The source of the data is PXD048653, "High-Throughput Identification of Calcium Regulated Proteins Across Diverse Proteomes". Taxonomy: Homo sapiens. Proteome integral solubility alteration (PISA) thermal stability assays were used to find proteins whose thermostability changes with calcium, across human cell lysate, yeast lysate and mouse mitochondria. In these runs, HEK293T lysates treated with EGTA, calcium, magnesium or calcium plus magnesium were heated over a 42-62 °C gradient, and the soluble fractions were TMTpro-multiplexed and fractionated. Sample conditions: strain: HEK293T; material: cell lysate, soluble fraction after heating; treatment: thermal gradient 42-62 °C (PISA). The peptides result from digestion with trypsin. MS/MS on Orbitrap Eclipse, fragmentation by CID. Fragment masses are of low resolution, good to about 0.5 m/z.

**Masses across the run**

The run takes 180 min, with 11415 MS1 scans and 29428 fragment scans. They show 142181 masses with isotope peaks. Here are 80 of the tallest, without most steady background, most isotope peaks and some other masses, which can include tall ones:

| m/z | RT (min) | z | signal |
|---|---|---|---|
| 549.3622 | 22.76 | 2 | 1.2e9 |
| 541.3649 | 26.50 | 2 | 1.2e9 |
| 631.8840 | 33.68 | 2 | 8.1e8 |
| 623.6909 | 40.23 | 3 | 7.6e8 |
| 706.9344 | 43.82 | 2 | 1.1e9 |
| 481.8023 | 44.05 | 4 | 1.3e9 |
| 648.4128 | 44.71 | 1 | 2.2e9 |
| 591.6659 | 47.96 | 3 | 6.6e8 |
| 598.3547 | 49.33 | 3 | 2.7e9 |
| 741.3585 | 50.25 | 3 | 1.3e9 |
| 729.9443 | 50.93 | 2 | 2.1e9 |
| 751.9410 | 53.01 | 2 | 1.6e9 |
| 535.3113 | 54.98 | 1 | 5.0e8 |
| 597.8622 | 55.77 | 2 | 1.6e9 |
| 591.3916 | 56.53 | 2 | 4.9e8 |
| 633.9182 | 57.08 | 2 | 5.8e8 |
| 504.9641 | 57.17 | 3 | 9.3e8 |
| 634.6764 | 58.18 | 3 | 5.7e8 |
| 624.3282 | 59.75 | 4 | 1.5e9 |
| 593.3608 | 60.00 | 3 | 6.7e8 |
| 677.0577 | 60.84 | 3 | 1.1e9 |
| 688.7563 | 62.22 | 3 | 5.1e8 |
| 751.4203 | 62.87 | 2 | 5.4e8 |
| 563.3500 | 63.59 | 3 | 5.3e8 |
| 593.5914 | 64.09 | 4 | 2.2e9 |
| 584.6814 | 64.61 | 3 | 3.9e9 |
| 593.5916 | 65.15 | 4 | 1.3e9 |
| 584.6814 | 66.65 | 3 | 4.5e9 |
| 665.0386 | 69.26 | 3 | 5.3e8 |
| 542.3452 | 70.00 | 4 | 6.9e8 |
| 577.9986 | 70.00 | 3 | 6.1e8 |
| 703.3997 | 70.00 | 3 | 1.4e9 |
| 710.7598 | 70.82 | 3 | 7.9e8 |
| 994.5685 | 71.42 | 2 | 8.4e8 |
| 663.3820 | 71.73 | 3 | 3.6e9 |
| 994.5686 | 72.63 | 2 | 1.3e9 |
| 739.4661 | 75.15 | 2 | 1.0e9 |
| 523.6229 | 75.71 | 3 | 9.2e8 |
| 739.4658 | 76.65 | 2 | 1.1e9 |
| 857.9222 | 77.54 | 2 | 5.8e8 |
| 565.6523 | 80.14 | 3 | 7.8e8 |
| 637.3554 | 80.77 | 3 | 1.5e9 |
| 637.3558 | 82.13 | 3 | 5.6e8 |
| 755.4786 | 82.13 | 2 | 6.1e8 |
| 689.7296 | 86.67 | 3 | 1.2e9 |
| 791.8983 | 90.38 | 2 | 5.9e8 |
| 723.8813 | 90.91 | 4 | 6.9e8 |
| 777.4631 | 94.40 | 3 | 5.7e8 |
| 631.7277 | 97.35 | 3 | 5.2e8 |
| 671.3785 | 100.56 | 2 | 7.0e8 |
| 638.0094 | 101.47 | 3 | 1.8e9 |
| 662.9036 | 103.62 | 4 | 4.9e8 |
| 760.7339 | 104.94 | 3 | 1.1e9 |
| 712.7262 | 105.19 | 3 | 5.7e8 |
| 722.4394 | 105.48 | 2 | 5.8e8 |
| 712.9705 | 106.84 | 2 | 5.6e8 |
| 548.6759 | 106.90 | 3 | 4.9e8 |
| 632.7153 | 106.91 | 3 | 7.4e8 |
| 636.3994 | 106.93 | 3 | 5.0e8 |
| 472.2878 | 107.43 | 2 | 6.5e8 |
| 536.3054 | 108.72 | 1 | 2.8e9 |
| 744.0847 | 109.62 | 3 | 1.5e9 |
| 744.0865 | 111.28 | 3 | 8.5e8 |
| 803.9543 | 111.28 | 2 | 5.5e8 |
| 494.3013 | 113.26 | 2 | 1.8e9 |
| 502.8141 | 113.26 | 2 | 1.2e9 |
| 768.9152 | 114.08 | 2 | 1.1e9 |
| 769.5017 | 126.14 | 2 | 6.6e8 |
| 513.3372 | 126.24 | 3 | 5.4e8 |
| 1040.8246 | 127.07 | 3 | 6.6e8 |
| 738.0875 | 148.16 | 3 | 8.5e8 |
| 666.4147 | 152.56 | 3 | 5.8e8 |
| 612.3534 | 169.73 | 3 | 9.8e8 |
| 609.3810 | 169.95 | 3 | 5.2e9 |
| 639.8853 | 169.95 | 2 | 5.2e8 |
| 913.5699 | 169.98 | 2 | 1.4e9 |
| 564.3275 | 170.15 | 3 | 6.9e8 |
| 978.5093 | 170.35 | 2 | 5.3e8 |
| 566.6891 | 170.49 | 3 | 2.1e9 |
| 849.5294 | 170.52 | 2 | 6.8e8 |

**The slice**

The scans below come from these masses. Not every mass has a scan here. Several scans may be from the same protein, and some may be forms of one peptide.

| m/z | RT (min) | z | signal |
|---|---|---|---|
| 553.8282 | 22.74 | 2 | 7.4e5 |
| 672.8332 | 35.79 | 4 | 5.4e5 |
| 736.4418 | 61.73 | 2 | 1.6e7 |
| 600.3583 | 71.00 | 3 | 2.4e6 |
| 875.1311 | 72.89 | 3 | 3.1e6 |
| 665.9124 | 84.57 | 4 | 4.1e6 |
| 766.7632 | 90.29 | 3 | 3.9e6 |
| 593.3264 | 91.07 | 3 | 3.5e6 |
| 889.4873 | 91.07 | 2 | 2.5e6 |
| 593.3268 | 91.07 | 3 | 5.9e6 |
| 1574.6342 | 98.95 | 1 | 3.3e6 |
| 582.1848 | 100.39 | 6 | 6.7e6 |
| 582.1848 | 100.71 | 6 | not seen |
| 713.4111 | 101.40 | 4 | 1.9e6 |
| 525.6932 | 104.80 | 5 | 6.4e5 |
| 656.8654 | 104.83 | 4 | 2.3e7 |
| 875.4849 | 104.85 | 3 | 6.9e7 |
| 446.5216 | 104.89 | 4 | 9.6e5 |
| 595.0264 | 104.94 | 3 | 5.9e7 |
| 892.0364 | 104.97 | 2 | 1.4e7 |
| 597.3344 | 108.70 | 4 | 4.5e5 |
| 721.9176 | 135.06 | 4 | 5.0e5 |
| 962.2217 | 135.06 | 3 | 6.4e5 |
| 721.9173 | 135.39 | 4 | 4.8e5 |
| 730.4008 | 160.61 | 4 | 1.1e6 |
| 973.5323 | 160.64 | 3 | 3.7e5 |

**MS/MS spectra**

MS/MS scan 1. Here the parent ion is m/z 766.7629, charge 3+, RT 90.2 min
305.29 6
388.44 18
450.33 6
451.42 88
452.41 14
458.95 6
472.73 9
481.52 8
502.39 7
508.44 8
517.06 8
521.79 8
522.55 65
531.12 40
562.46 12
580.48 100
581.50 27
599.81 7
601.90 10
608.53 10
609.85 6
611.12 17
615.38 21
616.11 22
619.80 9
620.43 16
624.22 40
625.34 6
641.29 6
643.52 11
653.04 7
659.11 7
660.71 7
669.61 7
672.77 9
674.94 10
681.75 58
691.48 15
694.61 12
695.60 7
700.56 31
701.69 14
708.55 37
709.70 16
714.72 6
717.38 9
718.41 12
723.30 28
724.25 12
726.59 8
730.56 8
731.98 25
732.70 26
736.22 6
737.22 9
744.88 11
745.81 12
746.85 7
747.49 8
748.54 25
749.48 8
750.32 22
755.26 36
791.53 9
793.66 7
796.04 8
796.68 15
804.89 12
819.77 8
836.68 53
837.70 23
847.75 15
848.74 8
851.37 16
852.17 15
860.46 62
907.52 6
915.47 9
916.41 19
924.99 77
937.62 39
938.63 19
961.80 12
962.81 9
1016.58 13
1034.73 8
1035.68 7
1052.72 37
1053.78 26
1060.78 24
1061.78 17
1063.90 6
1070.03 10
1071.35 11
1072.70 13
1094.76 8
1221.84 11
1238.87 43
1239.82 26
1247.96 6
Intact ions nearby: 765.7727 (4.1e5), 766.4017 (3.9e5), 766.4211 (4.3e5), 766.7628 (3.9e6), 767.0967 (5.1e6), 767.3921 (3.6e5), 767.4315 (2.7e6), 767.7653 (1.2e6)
Fragment ions: y1 451.42 | y2 580.48 | y3 708.55 | y5 836.68 | y6 937.62 | y7 1052.72 | y8 1238.87 | y9^2 669.61 | y10^2 726.59 | y13^2 1072.70 | b4 700.56 | b5 847.75 | b6 961.80 | b6^2 481.52 | b7 1060.78 | b7^2 531.12 | b8^2 624.22 | b9^2 681.75 | b10^2 731.98 | b12^2 796.04 | y2-18 562.46 | y3-17 691.48 | y4-17 748.54 | y7-18 1034.73 | y13-18^2 1063.90 | y1 M+1 452.41 | y2 M+1 581.50 | b4 M+1 701.69 | y3 M+1 709.70 | y4-17 M+1 749.48 | y5 M+1 837.70 | b5 M+1 848.74 | y6 M+1 938.63 | b6 M+1 962.81 | y7 M+1 1053.78 | b7 M+1 1061.78 | y8 M+1 1239.82
Peptide matches:
1. GPIK(+304.21)FNVWDTAGQEK(+304.21), 0.99
Protein: GTP-binding nuclear protein Ran (RAN, P62826)

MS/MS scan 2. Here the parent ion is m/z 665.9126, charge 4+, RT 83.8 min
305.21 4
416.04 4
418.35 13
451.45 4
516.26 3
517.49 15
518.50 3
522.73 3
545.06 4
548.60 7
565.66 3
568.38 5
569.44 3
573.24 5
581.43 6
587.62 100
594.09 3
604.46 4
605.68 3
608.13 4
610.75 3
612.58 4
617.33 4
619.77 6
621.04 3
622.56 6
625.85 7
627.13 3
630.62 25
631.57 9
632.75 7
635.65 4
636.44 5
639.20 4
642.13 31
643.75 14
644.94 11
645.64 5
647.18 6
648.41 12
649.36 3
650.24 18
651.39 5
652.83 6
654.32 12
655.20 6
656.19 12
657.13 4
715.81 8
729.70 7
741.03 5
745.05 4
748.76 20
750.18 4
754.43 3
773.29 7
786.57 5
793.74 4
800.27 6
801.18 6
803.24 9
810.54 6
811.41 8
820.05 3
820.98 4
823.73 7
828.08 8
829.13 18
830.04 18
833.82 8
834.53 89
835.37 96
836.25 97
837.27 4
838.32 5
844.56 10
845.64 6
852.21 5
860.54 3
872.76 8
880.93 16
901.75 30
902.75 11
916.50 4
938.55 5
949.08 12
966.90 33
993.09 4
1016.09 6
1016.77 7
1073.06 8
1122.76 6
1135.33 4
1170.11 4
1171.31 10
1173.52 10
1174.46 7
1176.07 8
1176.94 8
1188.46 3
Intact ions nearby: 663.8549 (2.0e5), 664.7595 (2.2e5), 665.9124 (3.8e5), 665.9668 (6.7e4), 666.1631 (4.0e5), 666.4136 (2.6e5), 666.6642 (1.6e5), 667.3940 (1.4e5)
Fragment ions: y11^2 880.93 | y13^2 966.90 | y16^3 748.76 | b1 418.35 | b2 517.49 | b3 630.62 | b4 729.70 | b5 786.57 | b6 901.75 | b10^2 or y11^3 587.62 | b2 M+1 518.50 | b3 M+1 631.57 | b6 M+1 902.75
Peptide matches:
1. (+304.21)-LVLVGDGGTGK(+304.21)TTFVK(+304.21)R, 0.99
Protein: GTP-binding nuclear protein Ran (RAN, P62826)

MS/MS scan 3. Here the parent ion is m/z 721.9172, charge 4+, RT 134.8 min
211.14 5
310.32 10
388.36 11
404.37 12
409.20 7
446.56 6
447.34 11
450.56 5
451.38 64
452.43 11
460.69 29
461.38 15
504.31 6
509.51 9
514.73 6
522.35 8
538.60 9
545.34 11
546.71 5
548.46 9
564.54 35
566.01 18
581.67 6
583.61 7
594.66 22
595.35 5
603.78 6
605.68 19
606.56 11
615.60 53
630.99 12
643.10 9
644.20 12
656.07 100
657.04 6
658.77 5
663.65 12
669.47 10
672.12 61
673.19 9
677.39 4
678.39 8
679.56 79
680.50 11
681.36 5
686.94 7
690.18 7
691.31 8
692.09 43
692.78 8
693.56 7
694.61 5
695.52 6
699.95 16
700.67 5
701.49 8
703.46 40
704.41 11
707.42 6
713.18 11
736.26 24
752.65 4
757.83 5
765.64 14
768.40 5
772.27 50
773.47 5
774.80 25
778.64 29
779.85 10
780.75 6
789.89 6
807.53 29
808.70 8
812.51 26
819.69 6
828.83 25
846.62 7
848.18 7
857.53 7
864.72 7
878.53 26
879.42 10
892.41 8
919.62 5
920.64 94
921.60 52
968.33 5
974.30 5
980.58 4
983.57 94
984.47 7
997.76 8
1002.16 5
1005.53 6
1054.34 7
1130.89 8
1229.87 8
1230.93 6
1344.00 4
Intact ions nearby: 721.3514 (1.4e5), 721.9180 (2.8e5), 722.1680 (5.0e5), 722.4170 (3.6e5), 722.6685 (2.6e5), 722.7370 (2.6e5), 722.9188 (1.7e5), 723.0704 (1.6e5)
Fragment ions: y1 451.38 | y2 564.54 | y3 679.56 | y4 778.64 | y7^2 692.09 | y8^2 772.27 | y9^2 828.83 | y12^2 983.57 | y12^3 656.07 | b1 404.37 | b4 807.53 | b5 920.64 | b8 1229.87 | b8^2 615.60 | b9^2 672.12 | b13^2 1054.34 | y1 M+1 452.43 | y3 M+1 680.50 | b4 M+1 808.70 | b5 M+1 921.60 | b8 M+1 1230.93
Peptide matches:
1. (+304.21)-VC(+57.02)ENIPIVLC(+57.02)GN(+0.98)K(+304.21)VDIK(+304.21), 0.98
Protein: GTP-binding nuclear protein Ran (RAN, P62826)

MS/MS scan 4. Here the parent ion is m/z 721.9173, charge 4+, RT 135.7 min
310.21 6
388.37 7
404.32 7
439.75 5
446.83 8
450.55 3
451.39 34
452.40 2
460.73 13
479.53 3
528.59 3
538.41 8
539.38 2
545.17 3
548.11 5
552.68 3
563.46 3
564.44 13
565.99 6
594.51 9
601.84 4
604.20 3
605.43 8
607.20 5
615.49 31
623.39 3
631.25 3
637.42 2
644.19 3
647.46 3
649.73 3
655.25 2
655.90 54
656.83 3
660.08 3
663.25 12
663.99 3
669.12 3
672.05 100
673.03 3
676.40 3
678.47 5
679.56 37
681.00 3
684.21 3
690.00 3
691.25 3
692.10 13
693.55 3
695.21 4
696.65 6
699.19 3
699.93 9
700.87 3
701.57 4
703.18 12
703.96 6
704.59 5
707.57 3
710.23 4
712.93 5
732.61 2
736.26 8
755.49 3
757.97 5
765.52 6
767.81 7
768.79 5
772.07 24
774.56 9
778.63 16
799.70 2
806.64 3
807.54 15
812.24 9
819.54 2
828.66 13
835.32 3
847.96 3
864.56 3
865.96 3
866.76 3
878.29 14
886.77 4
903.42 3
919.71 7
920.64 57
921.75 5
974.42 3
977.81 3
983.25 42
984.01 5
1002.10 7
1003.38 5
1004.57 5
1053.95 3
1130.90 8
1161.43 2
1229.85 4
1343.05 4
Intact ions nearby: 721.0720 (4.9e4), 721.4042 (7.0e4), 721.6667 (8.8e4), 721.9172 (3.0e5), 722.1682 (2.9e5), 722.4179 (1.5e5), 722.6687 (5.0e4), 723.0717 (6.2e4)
Same precursor as scan 3. Recurring here: that scan's y1, y3, y4, y7^2, y8^2, y9^2, y12^2 and y12^3.
Fragment ions: y1 451.39 | y3 679.56 | y4 778.63 | y7^2 692.10 | y8^2 772.07 | y9^2 828.66 | y10^2 878.29 | y12^2 983.25 | y12^3 655.90 | y15^3 774.56 | b4 807.54 | b5 920.64 | b8 1229.85 | b8^2 615.49 | b9^2 672.05 | b2 or y2 564.44 | y1 M+1 452.40 | b5 M+1 921.75
Peptide matches:
1. (+304.21)-VC(+57.02)ENIPIVLC(+57.02)GN(+0.98)K(+304.21)VDIK(+304.21), 0.98
Protein: GTP-binding nuclear protein Ran (RAN, P62826)

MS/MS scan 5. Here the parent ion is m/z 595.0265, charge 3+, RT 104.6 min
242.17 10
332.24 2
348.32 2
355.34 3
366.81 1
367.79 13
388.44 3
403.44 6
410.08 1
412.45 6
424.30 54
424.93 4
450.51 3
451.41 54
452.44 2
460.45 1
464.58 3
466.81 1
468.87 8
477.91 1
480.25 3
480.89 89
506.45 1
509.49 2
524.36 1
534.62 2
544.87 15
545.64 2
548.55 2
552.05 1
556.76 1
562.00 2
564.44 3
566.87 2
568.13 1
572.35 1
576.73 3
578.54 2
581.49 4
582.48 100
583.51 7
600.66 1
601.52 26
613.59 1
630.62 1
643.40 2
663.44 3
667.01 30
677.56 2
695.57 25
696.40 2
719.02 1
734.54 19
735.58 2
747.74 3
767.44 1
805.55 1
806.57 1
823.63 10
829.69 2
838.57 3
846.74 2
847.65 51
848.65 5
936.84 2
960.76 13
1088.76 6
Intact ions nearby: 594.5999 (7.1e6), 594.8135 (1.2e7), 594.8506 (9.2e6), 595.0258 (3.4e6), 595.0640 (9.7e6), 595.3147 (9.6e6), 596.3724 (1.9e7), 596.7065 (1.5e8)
Fragment ions: y1 451.41 | y2 582.48 | y3 695.57 | y4 823.63 | y4^2 412.45 | y5^2 468.87 | b3 663.44 | b4 734.54 | b4^2 367.79 | b5 847.65 | b5^2 424.30 | b6 960.76 | b6^2 480.89 | b7 1088.76 | b7^2 544.87 | b8^2 601.52 | b9^2 667.01 | y2-18 564.44 | b5-18 829.69 | y1 M+1 452.44 | y2 M+1 583.51 | y3 M+1 696.40 | b4 M+1 735.58 | b5 M+1 848.65
Peptide matches:
1. (+304.21)-TQEAIIQIMK(+304.21), 0.99
Protein: Cullin-5 (CUL5, Q93034)

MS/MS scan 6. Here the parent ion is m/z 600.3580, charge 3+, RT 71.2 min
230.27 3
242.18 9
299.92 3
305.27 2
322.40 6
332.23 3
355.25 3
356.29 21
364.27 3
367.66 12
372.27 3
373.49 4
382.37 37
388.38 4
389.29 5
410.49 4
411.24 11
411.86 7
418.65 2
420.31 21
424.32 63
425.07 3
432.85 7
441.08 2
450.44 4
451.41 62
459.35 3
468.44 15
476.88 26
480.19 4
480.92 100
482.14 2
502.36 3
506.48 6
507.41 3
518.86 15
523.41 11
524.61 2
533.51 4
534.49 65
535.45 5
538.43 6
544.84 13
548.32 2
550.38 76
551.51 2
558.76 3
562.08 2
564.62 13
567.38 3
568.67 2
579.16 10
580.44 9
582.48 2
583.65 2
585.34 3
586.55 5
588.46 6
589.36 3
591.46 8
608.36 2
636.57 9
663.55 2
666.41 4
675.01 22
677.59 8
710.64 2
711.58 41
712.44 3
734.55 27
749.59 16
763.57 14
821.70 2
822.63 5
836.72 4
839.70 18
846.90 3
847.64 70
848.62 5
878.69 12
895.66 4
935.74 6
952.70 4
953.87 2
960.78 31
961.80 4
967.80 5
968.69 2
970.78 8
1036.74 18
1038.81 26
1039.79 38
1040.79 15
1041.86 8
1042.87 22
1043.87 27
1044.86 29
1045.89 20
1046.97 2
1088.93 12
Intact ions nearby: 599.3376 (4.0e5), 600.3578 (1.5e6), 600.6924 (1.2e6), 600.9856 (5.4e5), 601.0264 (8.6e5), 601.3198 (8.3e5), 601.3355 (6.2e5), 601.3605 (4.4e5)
Relative to scan 5, this peptide measures about 15.99 Da heavier. The peaks in common include scan 5's b3, b4, b5, b5^2, b6, b6^2, b7^2 and y1. Shifted by that mass, divided by the ion's charge: scan 5's b9^2 to 675.01, y3 to 711.58, y4 to 839.70, y4^2 to 420.31, y5^2 to 476.88.
Fragment ions: y1 451.41 | y3 711.58 | y4 839.70 | y4^2 420.31 | y5 952.70 | y5^2 476.88 | y6^2 533.51 | b2 534.49 | b3 663.55 | b4 734.55 | b5 847.64 | b5^2 424.32 | b6 960.78 | b6^2 480.92 | b7^2 544.84 | b9^2 675.01 | y2-18 580.44 | y4-17 822.63 | a2 506.48 | b2 M+1 535.45 | y3 M+1 712.44 | b5 M+1 848.62 | y5 M+1 953.87 | b6 M+1 961.80
Peptide matches:
1. (+304.21)-TQEAIIQIM(+15.99)K(+304.21), 0.99
Protein: Cullin-5 (CUL5, Q93034)

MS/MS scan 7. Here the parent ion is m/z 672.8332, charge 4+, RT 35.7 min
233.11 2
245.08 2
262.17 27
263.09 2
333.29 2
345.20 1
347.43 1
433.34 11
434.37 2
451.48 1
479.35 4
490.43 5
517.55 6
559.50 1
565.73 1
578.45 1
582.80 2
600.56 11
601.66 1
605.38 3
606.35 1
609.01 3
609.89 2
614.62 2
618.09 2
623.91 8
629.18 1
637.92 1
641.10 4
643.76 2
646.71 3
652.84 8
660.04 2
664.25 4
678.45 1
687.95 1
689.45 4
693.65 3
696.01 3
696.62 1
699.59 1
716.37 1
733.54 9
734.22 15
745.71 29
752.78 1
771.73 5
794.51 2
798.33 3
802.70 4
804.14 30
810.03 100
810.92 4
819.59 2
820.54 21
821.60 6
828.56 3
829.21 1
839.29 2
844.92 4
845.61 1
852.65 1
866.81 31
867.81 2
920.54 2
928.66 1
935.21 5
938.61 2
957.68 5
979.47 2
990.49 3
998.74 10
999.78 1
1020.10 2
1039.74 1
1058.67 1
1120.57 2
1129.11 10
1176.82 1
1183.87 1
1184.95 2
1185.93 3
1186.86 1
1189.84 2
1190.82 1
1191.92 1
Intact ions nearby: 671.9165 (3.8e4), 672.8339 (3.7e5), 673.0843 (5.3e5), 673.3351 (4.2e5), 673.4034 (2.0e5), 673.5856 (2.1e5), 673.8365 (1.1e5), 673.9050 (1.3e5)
Fragment ions: y2 262.17 | y4 490.43 | y5 605.38 | y6 733.54 | y7 820.54 | y8 957.68 | y8^2 479.35 | y10^2 600.56 | y14^2 828.56 | y17^2 998.74 | b1 433.34 | b3 693.65 | b6^2 517.55 | b8^2 614.62 | b10^2 745.71 | b12^2 866.81 | b13^2 935.21 | b18^3 810.03 | b18-18^3 804.14 | b1 M+1 434.37 | y5 M+1 606.35 | y7 M+1 821.60
Peptide matches:
1. (+304.21)-QPYPSRPPFDNQHSQDLDSR, 0.99
Protein: Tight junction protein 1 (TJP1, Q07157)

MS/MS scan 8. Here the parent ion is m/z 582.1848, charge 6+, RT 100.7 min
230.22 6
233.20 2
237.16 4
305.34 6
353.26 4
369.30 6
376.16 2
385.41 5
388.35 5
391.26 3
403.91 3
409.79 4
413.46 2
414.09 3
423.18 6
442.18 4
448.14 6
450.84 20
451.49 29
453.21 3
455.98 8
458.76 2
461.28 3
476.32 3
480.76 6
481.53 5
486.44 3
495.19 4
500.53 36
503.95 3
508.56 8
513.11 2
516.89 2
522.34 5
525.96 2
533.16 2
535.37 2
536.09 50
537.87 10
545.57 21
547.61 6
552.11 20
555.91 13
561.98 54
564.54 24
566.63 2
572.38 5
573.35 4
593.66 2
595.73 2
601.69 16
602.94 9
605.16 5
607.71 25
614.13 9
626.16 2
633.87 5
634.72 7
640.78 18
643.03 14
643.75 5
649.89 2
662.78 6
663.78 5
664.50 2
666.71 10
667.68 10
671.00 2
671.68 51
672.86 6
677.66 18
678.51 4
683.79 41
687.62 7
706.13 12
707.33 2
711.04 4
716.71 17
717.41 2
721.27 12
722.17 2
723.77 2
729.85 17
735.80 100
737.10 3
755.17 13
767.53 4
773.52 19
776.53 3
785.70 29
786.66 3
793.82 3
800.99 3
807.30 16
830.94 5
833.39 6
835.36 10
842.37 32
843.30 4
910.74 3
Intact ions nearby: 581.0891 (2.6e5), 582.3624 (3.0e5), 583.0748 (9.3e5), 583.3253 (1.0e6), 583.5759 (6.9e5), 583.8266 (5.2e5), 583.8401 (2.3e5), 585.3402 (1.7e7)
Fragment ions: y1 451.49 | y2 564.54 | y7^2 545.57 | y8^2 614.13 | y12^2 842.37 | y12^3 561.98 | y13^3 607.71 | y14^3 640.78 | y15^3 683.79 | y16^3 716.71 | y17^3 735.80 | y18^3 773.52 | y19^3 807.30 | b2^2 450.84 | b3^2 500.53 | b4^2 536.09 | b6^2 643.03 | b7^2 671.68 | b8^2 721.27 | b9^2 785.70 | b10^2 835.36 | b11^3 602.94 | b14^3 706.13 | b15^3 755.17
Peptide matches:
1. (+304.21)-K(+304.21)YVATLGVEVHPLVFHTNRGPIK(+304.21), 0.98
Protein: GTP-binding nuclear protein Ran (RAN, P62826)

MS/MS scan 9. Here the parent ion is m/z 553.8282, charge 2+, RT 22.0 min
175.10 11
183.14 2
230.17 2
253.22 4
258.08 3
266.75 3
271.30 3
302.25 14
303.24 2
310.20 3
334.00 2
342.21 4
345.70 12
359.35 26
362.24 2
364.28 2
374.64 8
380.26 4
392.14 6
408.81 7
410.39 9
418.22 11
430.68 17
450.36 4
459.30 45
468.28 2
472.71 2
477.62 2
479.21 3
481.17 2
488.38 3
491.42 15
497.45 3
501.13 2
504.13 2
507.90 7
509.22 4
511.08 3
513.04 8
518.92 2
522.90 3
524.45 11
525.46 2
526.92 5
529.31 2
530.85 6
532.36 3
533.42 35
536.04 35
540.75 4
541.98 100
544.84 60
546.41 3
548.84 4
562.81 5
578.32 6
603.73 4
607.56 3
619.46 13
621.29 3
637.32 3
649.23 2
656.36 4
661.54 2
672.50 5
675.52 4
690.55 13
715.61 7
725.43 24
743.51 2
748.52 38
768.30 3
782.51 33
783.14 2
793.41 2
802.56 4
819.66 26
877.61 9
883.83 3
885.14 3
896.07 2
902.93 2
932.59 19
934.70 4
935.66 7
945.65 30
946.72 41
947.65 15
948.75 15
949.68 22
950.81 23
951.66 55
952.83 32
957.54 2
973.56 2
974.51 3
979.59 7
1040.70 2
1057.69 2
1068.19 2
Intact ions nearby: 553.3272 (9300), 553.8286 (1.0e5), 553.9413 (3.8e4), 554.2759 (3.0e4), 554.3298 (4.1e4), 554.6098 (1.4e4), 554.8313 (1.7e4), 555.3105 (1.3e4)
Fragment ions: y1 175.10 | y3 359.35 | y4 488.38 | b2 491.42 | b3 619.46 | b4 748.52 | b5 819.66 | b6 932.59 | y2-17 271.30 | b5-17 802.56 | a1 364.28 | precursor-18^2 544.84
Peptide matches:
1. (+304.21)-SVQEALR, 0.95
Protein: Ketohexokinase (KHK, P50053)

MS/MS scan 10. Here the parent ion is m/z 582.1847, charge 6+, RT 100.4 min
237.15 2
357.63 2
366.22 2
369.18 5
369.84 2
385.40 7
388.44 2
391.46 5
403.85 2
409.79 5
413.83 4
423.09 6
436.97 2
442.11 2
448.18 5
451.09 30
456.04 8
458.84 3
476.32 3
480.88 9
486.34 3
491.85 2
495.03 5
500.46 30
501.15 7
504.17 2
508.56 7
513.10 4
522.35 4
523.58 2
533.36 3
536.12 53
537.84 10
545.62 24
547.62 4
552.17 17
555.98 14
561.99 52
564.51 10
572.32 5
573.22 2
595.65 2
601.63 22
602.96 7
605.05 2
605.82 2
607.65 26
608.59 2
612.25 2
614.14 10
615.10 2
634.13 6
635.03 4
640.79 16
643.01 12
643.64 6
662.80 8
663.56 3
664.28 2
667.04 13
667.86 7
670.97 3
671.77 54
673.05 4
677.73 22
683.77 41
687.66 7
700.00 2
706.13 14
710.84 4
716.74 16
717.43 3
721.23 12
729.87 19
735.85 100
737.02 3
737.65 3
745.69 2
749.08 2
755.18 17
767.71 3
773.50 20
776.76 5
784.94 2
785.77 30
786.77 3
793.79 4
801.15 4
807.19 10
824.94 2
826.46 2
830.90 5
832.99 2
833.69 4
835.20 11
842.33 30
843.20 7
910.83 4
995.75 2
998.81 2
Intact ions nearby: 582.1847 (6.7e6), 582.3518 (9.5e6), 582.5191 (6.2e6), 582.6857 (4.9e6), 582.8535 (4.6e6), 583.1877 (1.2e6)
The same precursor as scan 8 and at about the same time. Recurring here: scan 8's y12^2, y12^3, y13^3, y15^3, y16^3, y17^3, y18^3 and y19^3.
Fragment ions: y2 564.51 | y7^2 545.62 | y8^2 614.14 | y12^2 842.33 | y12^3 561.99 | y13^3 607.65 | y15^3 683.77 | y16^3 716.74 | y17^3 735.85 | y18^3 773.50 | y19^3 807.19 | b1 737.65 | b3^2 500.46 | b4^2 536.12 | b6^2 643.01 | b7^2 671.77 | b8^2 721.23 | b9^2 785.77 | b10^2 835.20 | b14^3 706.13 | b15^3 755.18 | b2^2 or y1 451.09
Peptide matches:
1. (+304.21)-K(+304.21)YVATLGVEVHPLVFHTNRGPIK(+304.21), 0.99
Protein: GTP-binding nuclear protein Ran (RAN, P62826)

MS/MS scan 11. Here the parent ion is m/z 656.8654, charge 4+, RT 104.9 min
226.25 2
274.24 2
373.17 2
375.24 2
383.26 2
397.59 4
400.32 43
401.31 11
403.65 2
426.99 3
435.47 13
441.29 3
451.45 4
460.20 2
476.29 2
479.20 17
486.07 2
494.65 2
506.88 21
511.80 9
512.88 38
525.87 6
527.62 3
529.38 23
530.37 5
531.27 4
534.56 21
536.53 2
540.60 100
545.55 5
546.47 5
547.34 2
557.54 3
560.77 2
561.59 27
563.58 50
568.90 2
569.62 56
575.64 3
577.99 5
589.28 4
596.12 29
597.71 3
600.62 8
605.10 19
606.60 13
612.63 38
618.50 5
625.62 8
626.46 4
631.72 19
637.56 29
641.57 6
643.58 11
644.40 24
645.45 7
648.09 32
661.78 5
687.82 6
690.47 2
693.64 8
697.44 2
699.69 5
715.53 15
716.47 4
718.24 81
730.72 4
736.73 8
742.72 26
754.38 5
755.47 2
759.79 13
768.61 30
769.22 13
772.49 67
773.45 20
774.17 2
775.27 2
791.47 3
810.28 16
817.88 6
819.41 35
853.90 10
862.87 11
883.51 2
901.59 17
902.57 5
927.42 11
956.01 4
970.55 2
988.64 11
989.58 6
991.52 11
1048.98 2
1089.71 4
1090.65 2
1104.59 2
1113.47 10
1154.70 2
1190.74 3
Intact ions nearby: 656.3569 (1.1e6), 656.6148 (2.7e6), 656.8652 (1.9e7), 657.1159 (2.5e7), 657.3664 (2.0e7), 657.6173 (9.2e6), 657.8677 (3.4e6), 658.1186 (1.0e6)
Fragment ions: y3 400.32 | y4 529.38 | y5 644.40 | y6 715.53 | y7 772.49 | y8 901.59 | y9 988.64 | y10 1089.71 | y10^2 545.55 | b5^2 561.59 | b6^2 605.10 | b8^2 718.24 | b9^2 768.61 | b10^2 819.41 | b11^2 862.87 | b12^2 927.42 | b14^2 991.52 | b16^2 1113.47 | y6-18 697.44 | y12-18^2 643.58 | b9-18^2 759.79 | b10-18^2 810.28 | y11^2 or b6-18^2 596.12 | y3 M+1 401.31 | y4 M+1 530.37 | y5 M+1 645.45 | y6 M+1 716.47 | y7 M+1 773.45 | y8 M+1 902.57 | y9 M+1 989.58 | y10 M+1 1090.65
Peptide matches:
1. (+304.21)-K(+304.21)DGLVSLLTTSEGADEPQR, 0.99
Protein: Galactokinase (GALK1, P51570)

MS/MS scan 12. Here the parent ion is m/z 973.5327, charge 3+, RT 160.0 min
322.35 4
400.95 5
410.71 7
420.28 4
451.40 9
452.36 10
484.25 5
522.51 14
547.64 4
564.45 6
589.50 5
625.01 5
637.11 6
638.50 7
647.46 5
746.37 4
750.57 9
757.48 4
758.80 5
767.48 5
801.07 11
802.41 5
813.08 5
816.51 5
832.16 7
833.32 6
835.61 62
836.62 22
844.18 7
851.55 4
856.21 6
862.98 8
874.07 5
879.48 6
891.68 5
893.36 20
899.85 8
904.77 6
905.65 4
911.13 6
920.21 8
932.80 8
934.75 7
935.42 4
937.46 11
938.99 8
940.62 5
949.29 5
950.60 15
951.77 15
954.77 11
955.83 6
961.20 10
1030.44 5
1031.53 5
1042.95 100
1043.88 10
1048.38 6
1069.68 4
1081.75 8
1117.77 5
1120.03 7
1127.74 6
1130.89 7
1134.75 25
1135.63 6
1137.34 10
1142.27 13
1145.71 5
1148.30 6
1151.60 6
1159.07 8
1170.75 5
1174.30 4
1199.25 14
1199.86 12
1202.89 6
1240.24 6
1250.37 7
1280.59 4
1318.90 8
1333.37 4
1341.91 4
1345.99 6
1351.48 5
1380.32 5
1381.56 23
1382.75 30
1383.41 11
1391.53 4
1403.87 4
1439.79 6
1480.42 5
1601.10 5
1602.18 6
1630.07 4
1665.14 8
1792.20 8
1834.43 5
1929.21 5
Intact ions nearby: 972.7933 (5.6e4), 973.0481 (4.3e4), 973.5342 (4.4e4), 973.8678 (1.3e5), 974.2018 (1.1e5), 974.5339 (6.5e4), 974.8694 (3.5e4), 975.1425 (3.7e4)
Fragment ions: y1 451.40 | y2 522.51 | y5 835.61 | y6 950.60 | y7 1081.75 | y9 1601.10 | y11^2 893.36 | y17^2 1250.37 | b1 420.28 | b3 647.46 | b5 891.68 | b7 1134.75 | b9 1318.90 | b13^2 1042.95 | b16^2 1199.25 | a4 750.57 | y9^2 or y16^3 801.07 | y5 M+1 836.62 | b7 M+1 1135.63 | y9 M+1 1602.18
Peptide matches:
1. (+304.21)-DVQMLQDAISK(+304.21)MDPTDAK(+304.21), 0.99
Protein: Hsp90 co-chaperone Cdc37 (CDC37, Q16543)

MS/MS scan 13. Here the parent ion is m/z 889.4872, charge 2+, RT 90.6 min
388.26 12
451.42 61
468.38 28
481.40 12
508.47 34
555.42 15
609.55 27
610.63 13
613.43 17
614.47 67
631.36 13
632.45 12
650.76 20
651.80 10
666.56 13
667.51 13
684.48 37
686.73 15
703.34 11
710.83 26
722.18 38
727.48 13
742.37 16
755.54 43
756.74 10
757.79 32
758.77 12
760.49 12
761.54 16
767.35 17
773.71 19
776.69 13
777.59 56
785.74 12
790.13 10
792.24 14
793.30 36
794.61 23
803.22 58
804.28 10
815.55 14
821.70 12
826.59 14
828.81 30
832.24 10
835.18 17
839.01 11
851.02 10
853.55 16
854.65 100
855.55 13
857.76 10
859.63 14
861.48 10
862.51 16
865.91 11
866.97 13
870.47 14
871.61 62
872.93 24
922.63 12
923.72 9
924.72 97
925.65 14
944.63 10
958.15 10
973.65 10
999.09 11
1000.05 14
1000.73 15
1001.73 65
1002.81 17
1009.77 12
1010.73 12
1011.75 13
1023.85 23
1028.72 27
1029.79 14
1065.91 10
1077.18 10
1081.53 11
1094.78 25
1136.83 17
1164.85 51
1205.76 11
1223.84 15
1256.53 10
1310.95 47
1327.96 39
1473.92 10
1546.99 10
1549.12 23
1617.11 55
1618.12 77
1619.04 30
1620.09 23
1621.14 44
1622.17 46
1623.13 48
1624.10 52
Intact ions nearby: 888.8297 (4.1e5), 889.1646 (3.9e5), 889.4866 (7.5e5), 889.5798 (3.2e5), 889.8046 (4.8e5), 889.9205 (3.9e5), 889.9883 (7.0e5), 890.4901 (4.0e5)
Fragment ions: y1 451.42 | y2 614.47 | y3 777.59 | y4 924.72 | y5 1023.85 | y6 1094.78 | y7 1223.84 | y8 1310.95 | b1 468.38 | b2 555.42 | b3 684.48 | b4 755.54 | b5 854.65 | b6 1001.73 | b7 1164.85 | b8 1327.96 | b3-18 666.56 | b4 M+1 756.74 | b5 M+1 855.55 | y4 M+1 925.65 | b6 M+1 1002.81
Peptide matches:
1. (+304.21)-YSEAVFYYK(+304.21), 0.99
Protein: Calpain-7 (CAPN7, Q9Y6W3)

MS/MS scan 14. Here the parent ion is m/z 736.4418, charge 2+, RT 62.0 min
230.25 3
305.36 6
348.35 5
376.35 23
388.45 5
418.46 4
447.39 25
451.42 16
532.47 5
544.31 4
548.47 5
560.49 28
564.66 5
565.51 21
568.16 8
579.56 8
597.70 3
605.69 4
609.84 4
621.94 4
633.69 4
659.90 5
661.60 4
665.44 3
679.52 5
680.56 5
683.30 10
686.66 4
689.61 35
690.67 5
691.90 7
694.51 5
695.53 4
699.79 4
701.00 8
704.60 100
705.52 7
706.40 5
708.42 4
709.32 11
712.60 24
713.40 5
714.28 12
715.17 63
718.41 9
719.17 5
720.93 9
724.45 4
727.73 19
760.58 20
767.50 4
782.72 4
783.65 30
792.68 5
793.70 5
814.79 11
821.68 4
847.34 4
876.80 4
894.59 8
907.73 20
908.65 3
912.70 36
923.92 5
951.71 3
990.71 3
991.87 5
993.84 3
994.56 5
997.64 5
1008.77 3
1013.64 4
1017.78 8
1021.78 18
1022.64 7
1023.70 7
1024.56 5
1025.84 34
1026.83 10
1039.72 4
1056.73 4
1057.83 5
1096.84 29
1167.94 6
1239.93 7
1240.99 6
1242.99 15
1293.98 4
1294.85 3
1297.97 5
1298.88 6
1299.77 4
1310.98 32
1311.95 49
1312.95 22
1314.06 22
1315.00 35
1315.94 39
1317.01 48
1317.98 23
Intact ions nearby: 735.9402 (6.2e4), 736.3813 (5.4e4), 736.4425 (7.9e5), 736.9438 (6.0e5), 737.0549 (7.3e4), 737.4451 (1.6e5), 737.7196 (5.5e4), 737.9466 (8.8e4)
Fragment ions: y1 451.42 | y2 565.51 | y3 712.60 | y4 783.65 | y5 912.70 | y6 1025.84 | y7 1096.84 | b1 376.35 | b2 447.39 | b3 560.49 | b4 689.61 | b5 760.58 | b6 907.73 | b7 1021.78 | y2-17 548.47 | y5-18 894.59 | y6-17 1008.77 | a1 348.35 | a3 532.47 | a4 661.60 | precursor-18^2 727.73 | b4 M+1 690.67 | b6 M+1 908.65 | b7 M+1 1022.64 | y6 M+1 1026.83
Peptide matches:
1. (+304.21)-AAIEAFNK(+304.21), 0.99
Protein: Signal recognition particle subunit SRP68 (SRP68, Q9UHB9)

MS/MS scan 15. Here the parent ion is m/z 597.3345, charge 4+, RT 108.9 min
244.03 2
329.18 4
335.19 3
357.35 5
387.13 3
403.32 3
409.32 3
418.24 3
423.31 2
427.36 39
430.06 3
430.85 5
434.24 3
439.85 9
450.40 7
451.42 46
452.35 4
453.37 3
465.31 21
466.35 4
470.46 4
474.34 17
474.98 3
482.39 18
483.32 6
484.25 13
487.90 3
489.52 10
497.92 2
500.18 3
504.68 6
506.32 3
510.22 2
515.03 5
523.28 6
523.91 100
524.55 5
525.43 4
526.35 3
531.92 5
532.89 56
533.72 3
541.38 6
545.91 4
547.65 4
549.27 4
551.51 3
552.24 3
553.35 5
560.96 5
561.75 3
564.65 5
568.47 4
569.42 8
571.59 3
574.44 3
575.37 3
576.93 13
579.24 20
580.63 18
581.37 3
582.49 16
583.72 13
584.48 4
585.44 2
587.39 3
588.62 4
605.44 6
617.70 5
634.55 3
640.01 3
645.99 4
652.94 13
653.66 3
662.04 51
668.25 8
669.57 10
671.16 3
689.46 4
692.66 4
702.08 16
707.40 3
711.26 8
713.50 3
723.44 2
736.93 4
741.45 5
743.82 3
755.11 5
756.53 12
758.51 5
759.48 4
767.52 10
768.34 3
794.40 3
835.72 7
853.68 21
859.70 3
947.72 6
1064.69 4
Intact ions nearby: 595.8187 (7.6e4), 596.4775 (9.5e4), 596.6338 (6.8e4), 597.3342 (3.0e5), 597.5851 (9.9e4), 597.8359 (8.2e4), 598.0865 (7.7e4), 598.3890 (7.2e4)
Fragment ions: y1 451.42 | y2 582.49 | y3 669.57 | y4 756.53 | y5 853.68 | y5^2 427.36 | y6^2 484.25 | y8^2 576.93 | y10^2 662.04 | b2 489.52 | b6^2 439.85 | b8^2 532.89 | b13^2 767.52 | y10-18^2 652.94 | b9-18^2 580.63 | b12-18^2 702.08 | y1 M+1 452.35
Peptide matches:
1. (+304.21)-LASTNSSVLGADLPSSMK(+304.21), 0.99
Protein: Treacle protein (TCOF1, Q13428)

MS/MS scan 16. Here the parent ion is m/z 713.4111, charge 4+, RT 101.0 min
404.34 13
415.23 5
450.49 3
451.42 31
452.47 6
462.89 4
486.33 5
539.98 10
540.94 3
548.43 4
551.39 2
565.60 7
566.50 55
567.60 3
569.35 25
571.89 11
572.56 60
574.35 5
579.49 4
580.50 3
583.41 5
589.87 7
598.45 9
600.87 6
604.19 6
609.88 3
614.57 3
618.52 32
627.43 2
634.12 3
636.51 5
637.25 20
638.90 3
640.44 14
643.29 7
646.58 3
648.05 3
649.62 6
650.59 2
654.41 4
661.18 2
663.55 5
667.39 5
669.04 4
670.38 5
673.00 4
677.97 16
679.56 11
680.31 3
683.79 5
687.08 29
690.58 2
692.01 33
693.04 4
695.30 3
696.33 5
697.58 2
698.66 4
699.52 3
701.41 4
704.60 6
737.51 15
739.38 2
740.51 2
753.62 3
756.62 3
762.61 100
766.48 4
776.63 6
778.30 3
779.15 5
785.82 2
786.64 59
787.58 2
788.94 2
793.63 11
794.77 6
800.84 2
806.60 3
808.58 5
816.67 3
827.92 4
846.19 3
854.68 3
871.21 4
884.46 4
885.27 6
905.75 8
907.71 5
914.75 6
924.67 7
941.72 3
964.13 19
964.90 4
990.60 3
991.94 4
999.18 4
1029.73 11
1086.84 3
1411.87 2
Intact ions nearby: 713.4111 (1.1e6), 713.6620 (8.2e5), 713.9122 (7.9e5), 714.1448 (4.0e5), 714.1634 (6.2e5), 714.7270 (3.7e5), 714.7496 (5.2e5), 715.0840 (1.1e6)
Fragment ions: y1 451.42 | y2 566.50 | y3 679.56 | y4 793.63 | y5 924.67 | b1 404.34 | b3 598.45 | b5^2 572.56 | b7^2 677.97 | b13^2 964.13 | b14^2 1029.73 | y2-18 548.43 | b12-18^2 905.75 | y1 M+1 452.47 | y2 M+1 567.60 | y4 M+1 794.77
Peptide matches:
1. (+304.21)-VPPIK(+304.21)PNAGEESVMNLDK(+304.21), 0.99
Protein: Succinate dehydrogenase [ubiquinone] flavoprotein subunit, mitochondrial (SDHA, P31040)

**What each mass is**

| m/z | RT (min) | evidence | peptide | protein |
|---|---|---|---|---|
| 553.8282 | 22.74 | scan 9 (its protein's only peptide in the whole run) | (+304.21)-SVQEALR | KHK (rests on one peptide) |
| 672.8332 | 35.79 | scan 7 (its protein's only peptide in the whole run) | (+304.21)-QPYPSRPPFDNQHSQDLDSR | TJP1 (rests on one peptide) |
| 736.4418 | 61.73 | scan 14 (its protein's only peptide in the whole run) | (+304.21)-AAIEAFNK(+304.21) | SRP68 (rests on one peptide) |
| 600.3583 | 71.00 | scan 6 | (+304.21)-TQEAIIQIM(+15.99)K(+304.21) | CUL5 |
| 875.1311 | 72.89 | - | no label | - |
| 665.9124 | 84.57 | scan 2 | (+304.21)-LVLVGDGGTGK(+304.21)TTFVK(+304.21)R | RAN |
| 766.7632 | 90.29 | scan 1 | GPIK(+304.21)FNVWDTAGQEK(+304.21) | RAN |
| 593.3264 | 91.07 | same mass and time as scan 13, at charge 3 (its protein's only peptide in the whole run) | (+304.21)-YSEAVFYYK(+304.21) | CAPN7 (rests on one peptide) |
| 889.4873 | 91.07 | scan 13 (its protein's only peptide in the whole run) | (+304.21)-YSEAVFYYK(+304.21) | CAPN7 (rests on one peptide) |
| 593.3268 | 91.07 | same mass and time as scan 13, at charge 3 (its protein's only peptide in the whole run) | (+304.21)-YSEAVFYYK(+304.21) | CAPN7 (rests on one peptide) |
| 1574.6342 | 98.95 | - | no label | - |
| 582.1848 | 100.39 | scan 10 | (+304.21)-K(+304.21)YVATLGVEVHPLVFHTNRGPIK(+304.21) | RAN |
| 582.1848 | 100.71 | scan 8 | (+304.21)-K(+304.21)YVATLGVEVHPLVFHTNRGPIK(+304.21) | RAN |
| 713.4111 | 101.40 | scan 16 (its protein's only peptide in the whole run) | (+304.21)-VPPIK(+304.21)PNAGEESVMNLDK(+304.21) | SDHA (rests on one peptide) |
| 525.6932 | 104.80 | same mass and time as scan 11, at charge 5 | (+304.21)-K(+304.21)DGLVSLLTTSEGADEPQR | GALK1 |
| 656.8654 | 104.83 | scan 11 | (+304.21)-K(+304.21)DGLVSLLTTSEGADEPQR | GALK1 |
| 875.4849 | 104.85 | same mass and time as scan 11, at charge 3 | (+304.21)-K(+304.21)DGLVSLLTTSEGADEPQR | GALK1 |
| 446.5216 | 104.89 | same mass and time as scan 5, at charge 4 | (+304.21)-TQEAIIQIMK(+304.21) | CUL5 |
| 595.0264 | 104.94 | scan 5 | (+304.21)-TQEAIIQIMK(+304.21) | CUL5 |
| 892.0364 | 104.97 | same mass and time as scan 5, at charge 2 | (+304.21)-TQEAIIQIMK(+304.21) | CUL5 |
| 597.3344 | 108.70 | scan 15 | (+304.21)-LASTNSSVLGADLPSSMK(+304.21) | TCOF1 |
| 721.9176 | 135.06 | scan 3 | (+304.21)-VC(+57.02)ENIPIVLC(+57.02)GN(+0.98)K(+304.21)VDIK(+304.21) | RAN |
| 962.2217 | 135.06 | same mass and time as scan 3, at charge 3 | (+304.21)-VC(+57.02)ENIPIVLC(+57.02)GN(+0.98)K(+304.21)VDIK(+304.21) | RAN |
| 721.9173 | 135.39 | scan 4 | (+304.21)-VC(+57.02)ENIPIVLC(+57.02)GN(+0.98)K(+304.21)VDIK(+304.21) | RAN |
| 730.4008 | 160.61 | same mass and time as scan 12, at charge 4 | (+304.21)-DVQMLQDAISK(+304.21)MDPTDAK(+304.21) | CDC37 |
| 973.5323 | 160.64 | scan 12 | (+304.21)-DVQMLQDAISK(+304.21)MDPTDAK(+304.21) | CDC37 |

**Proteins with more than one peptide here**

- Scans 1, 2, 3, 4, 8 and 10: 4 peptides of GTP-binding nuclear protein Ran (RAN, P62826). These scans cover residues 13-29, 38-71 and 111-127 of its 216 residues.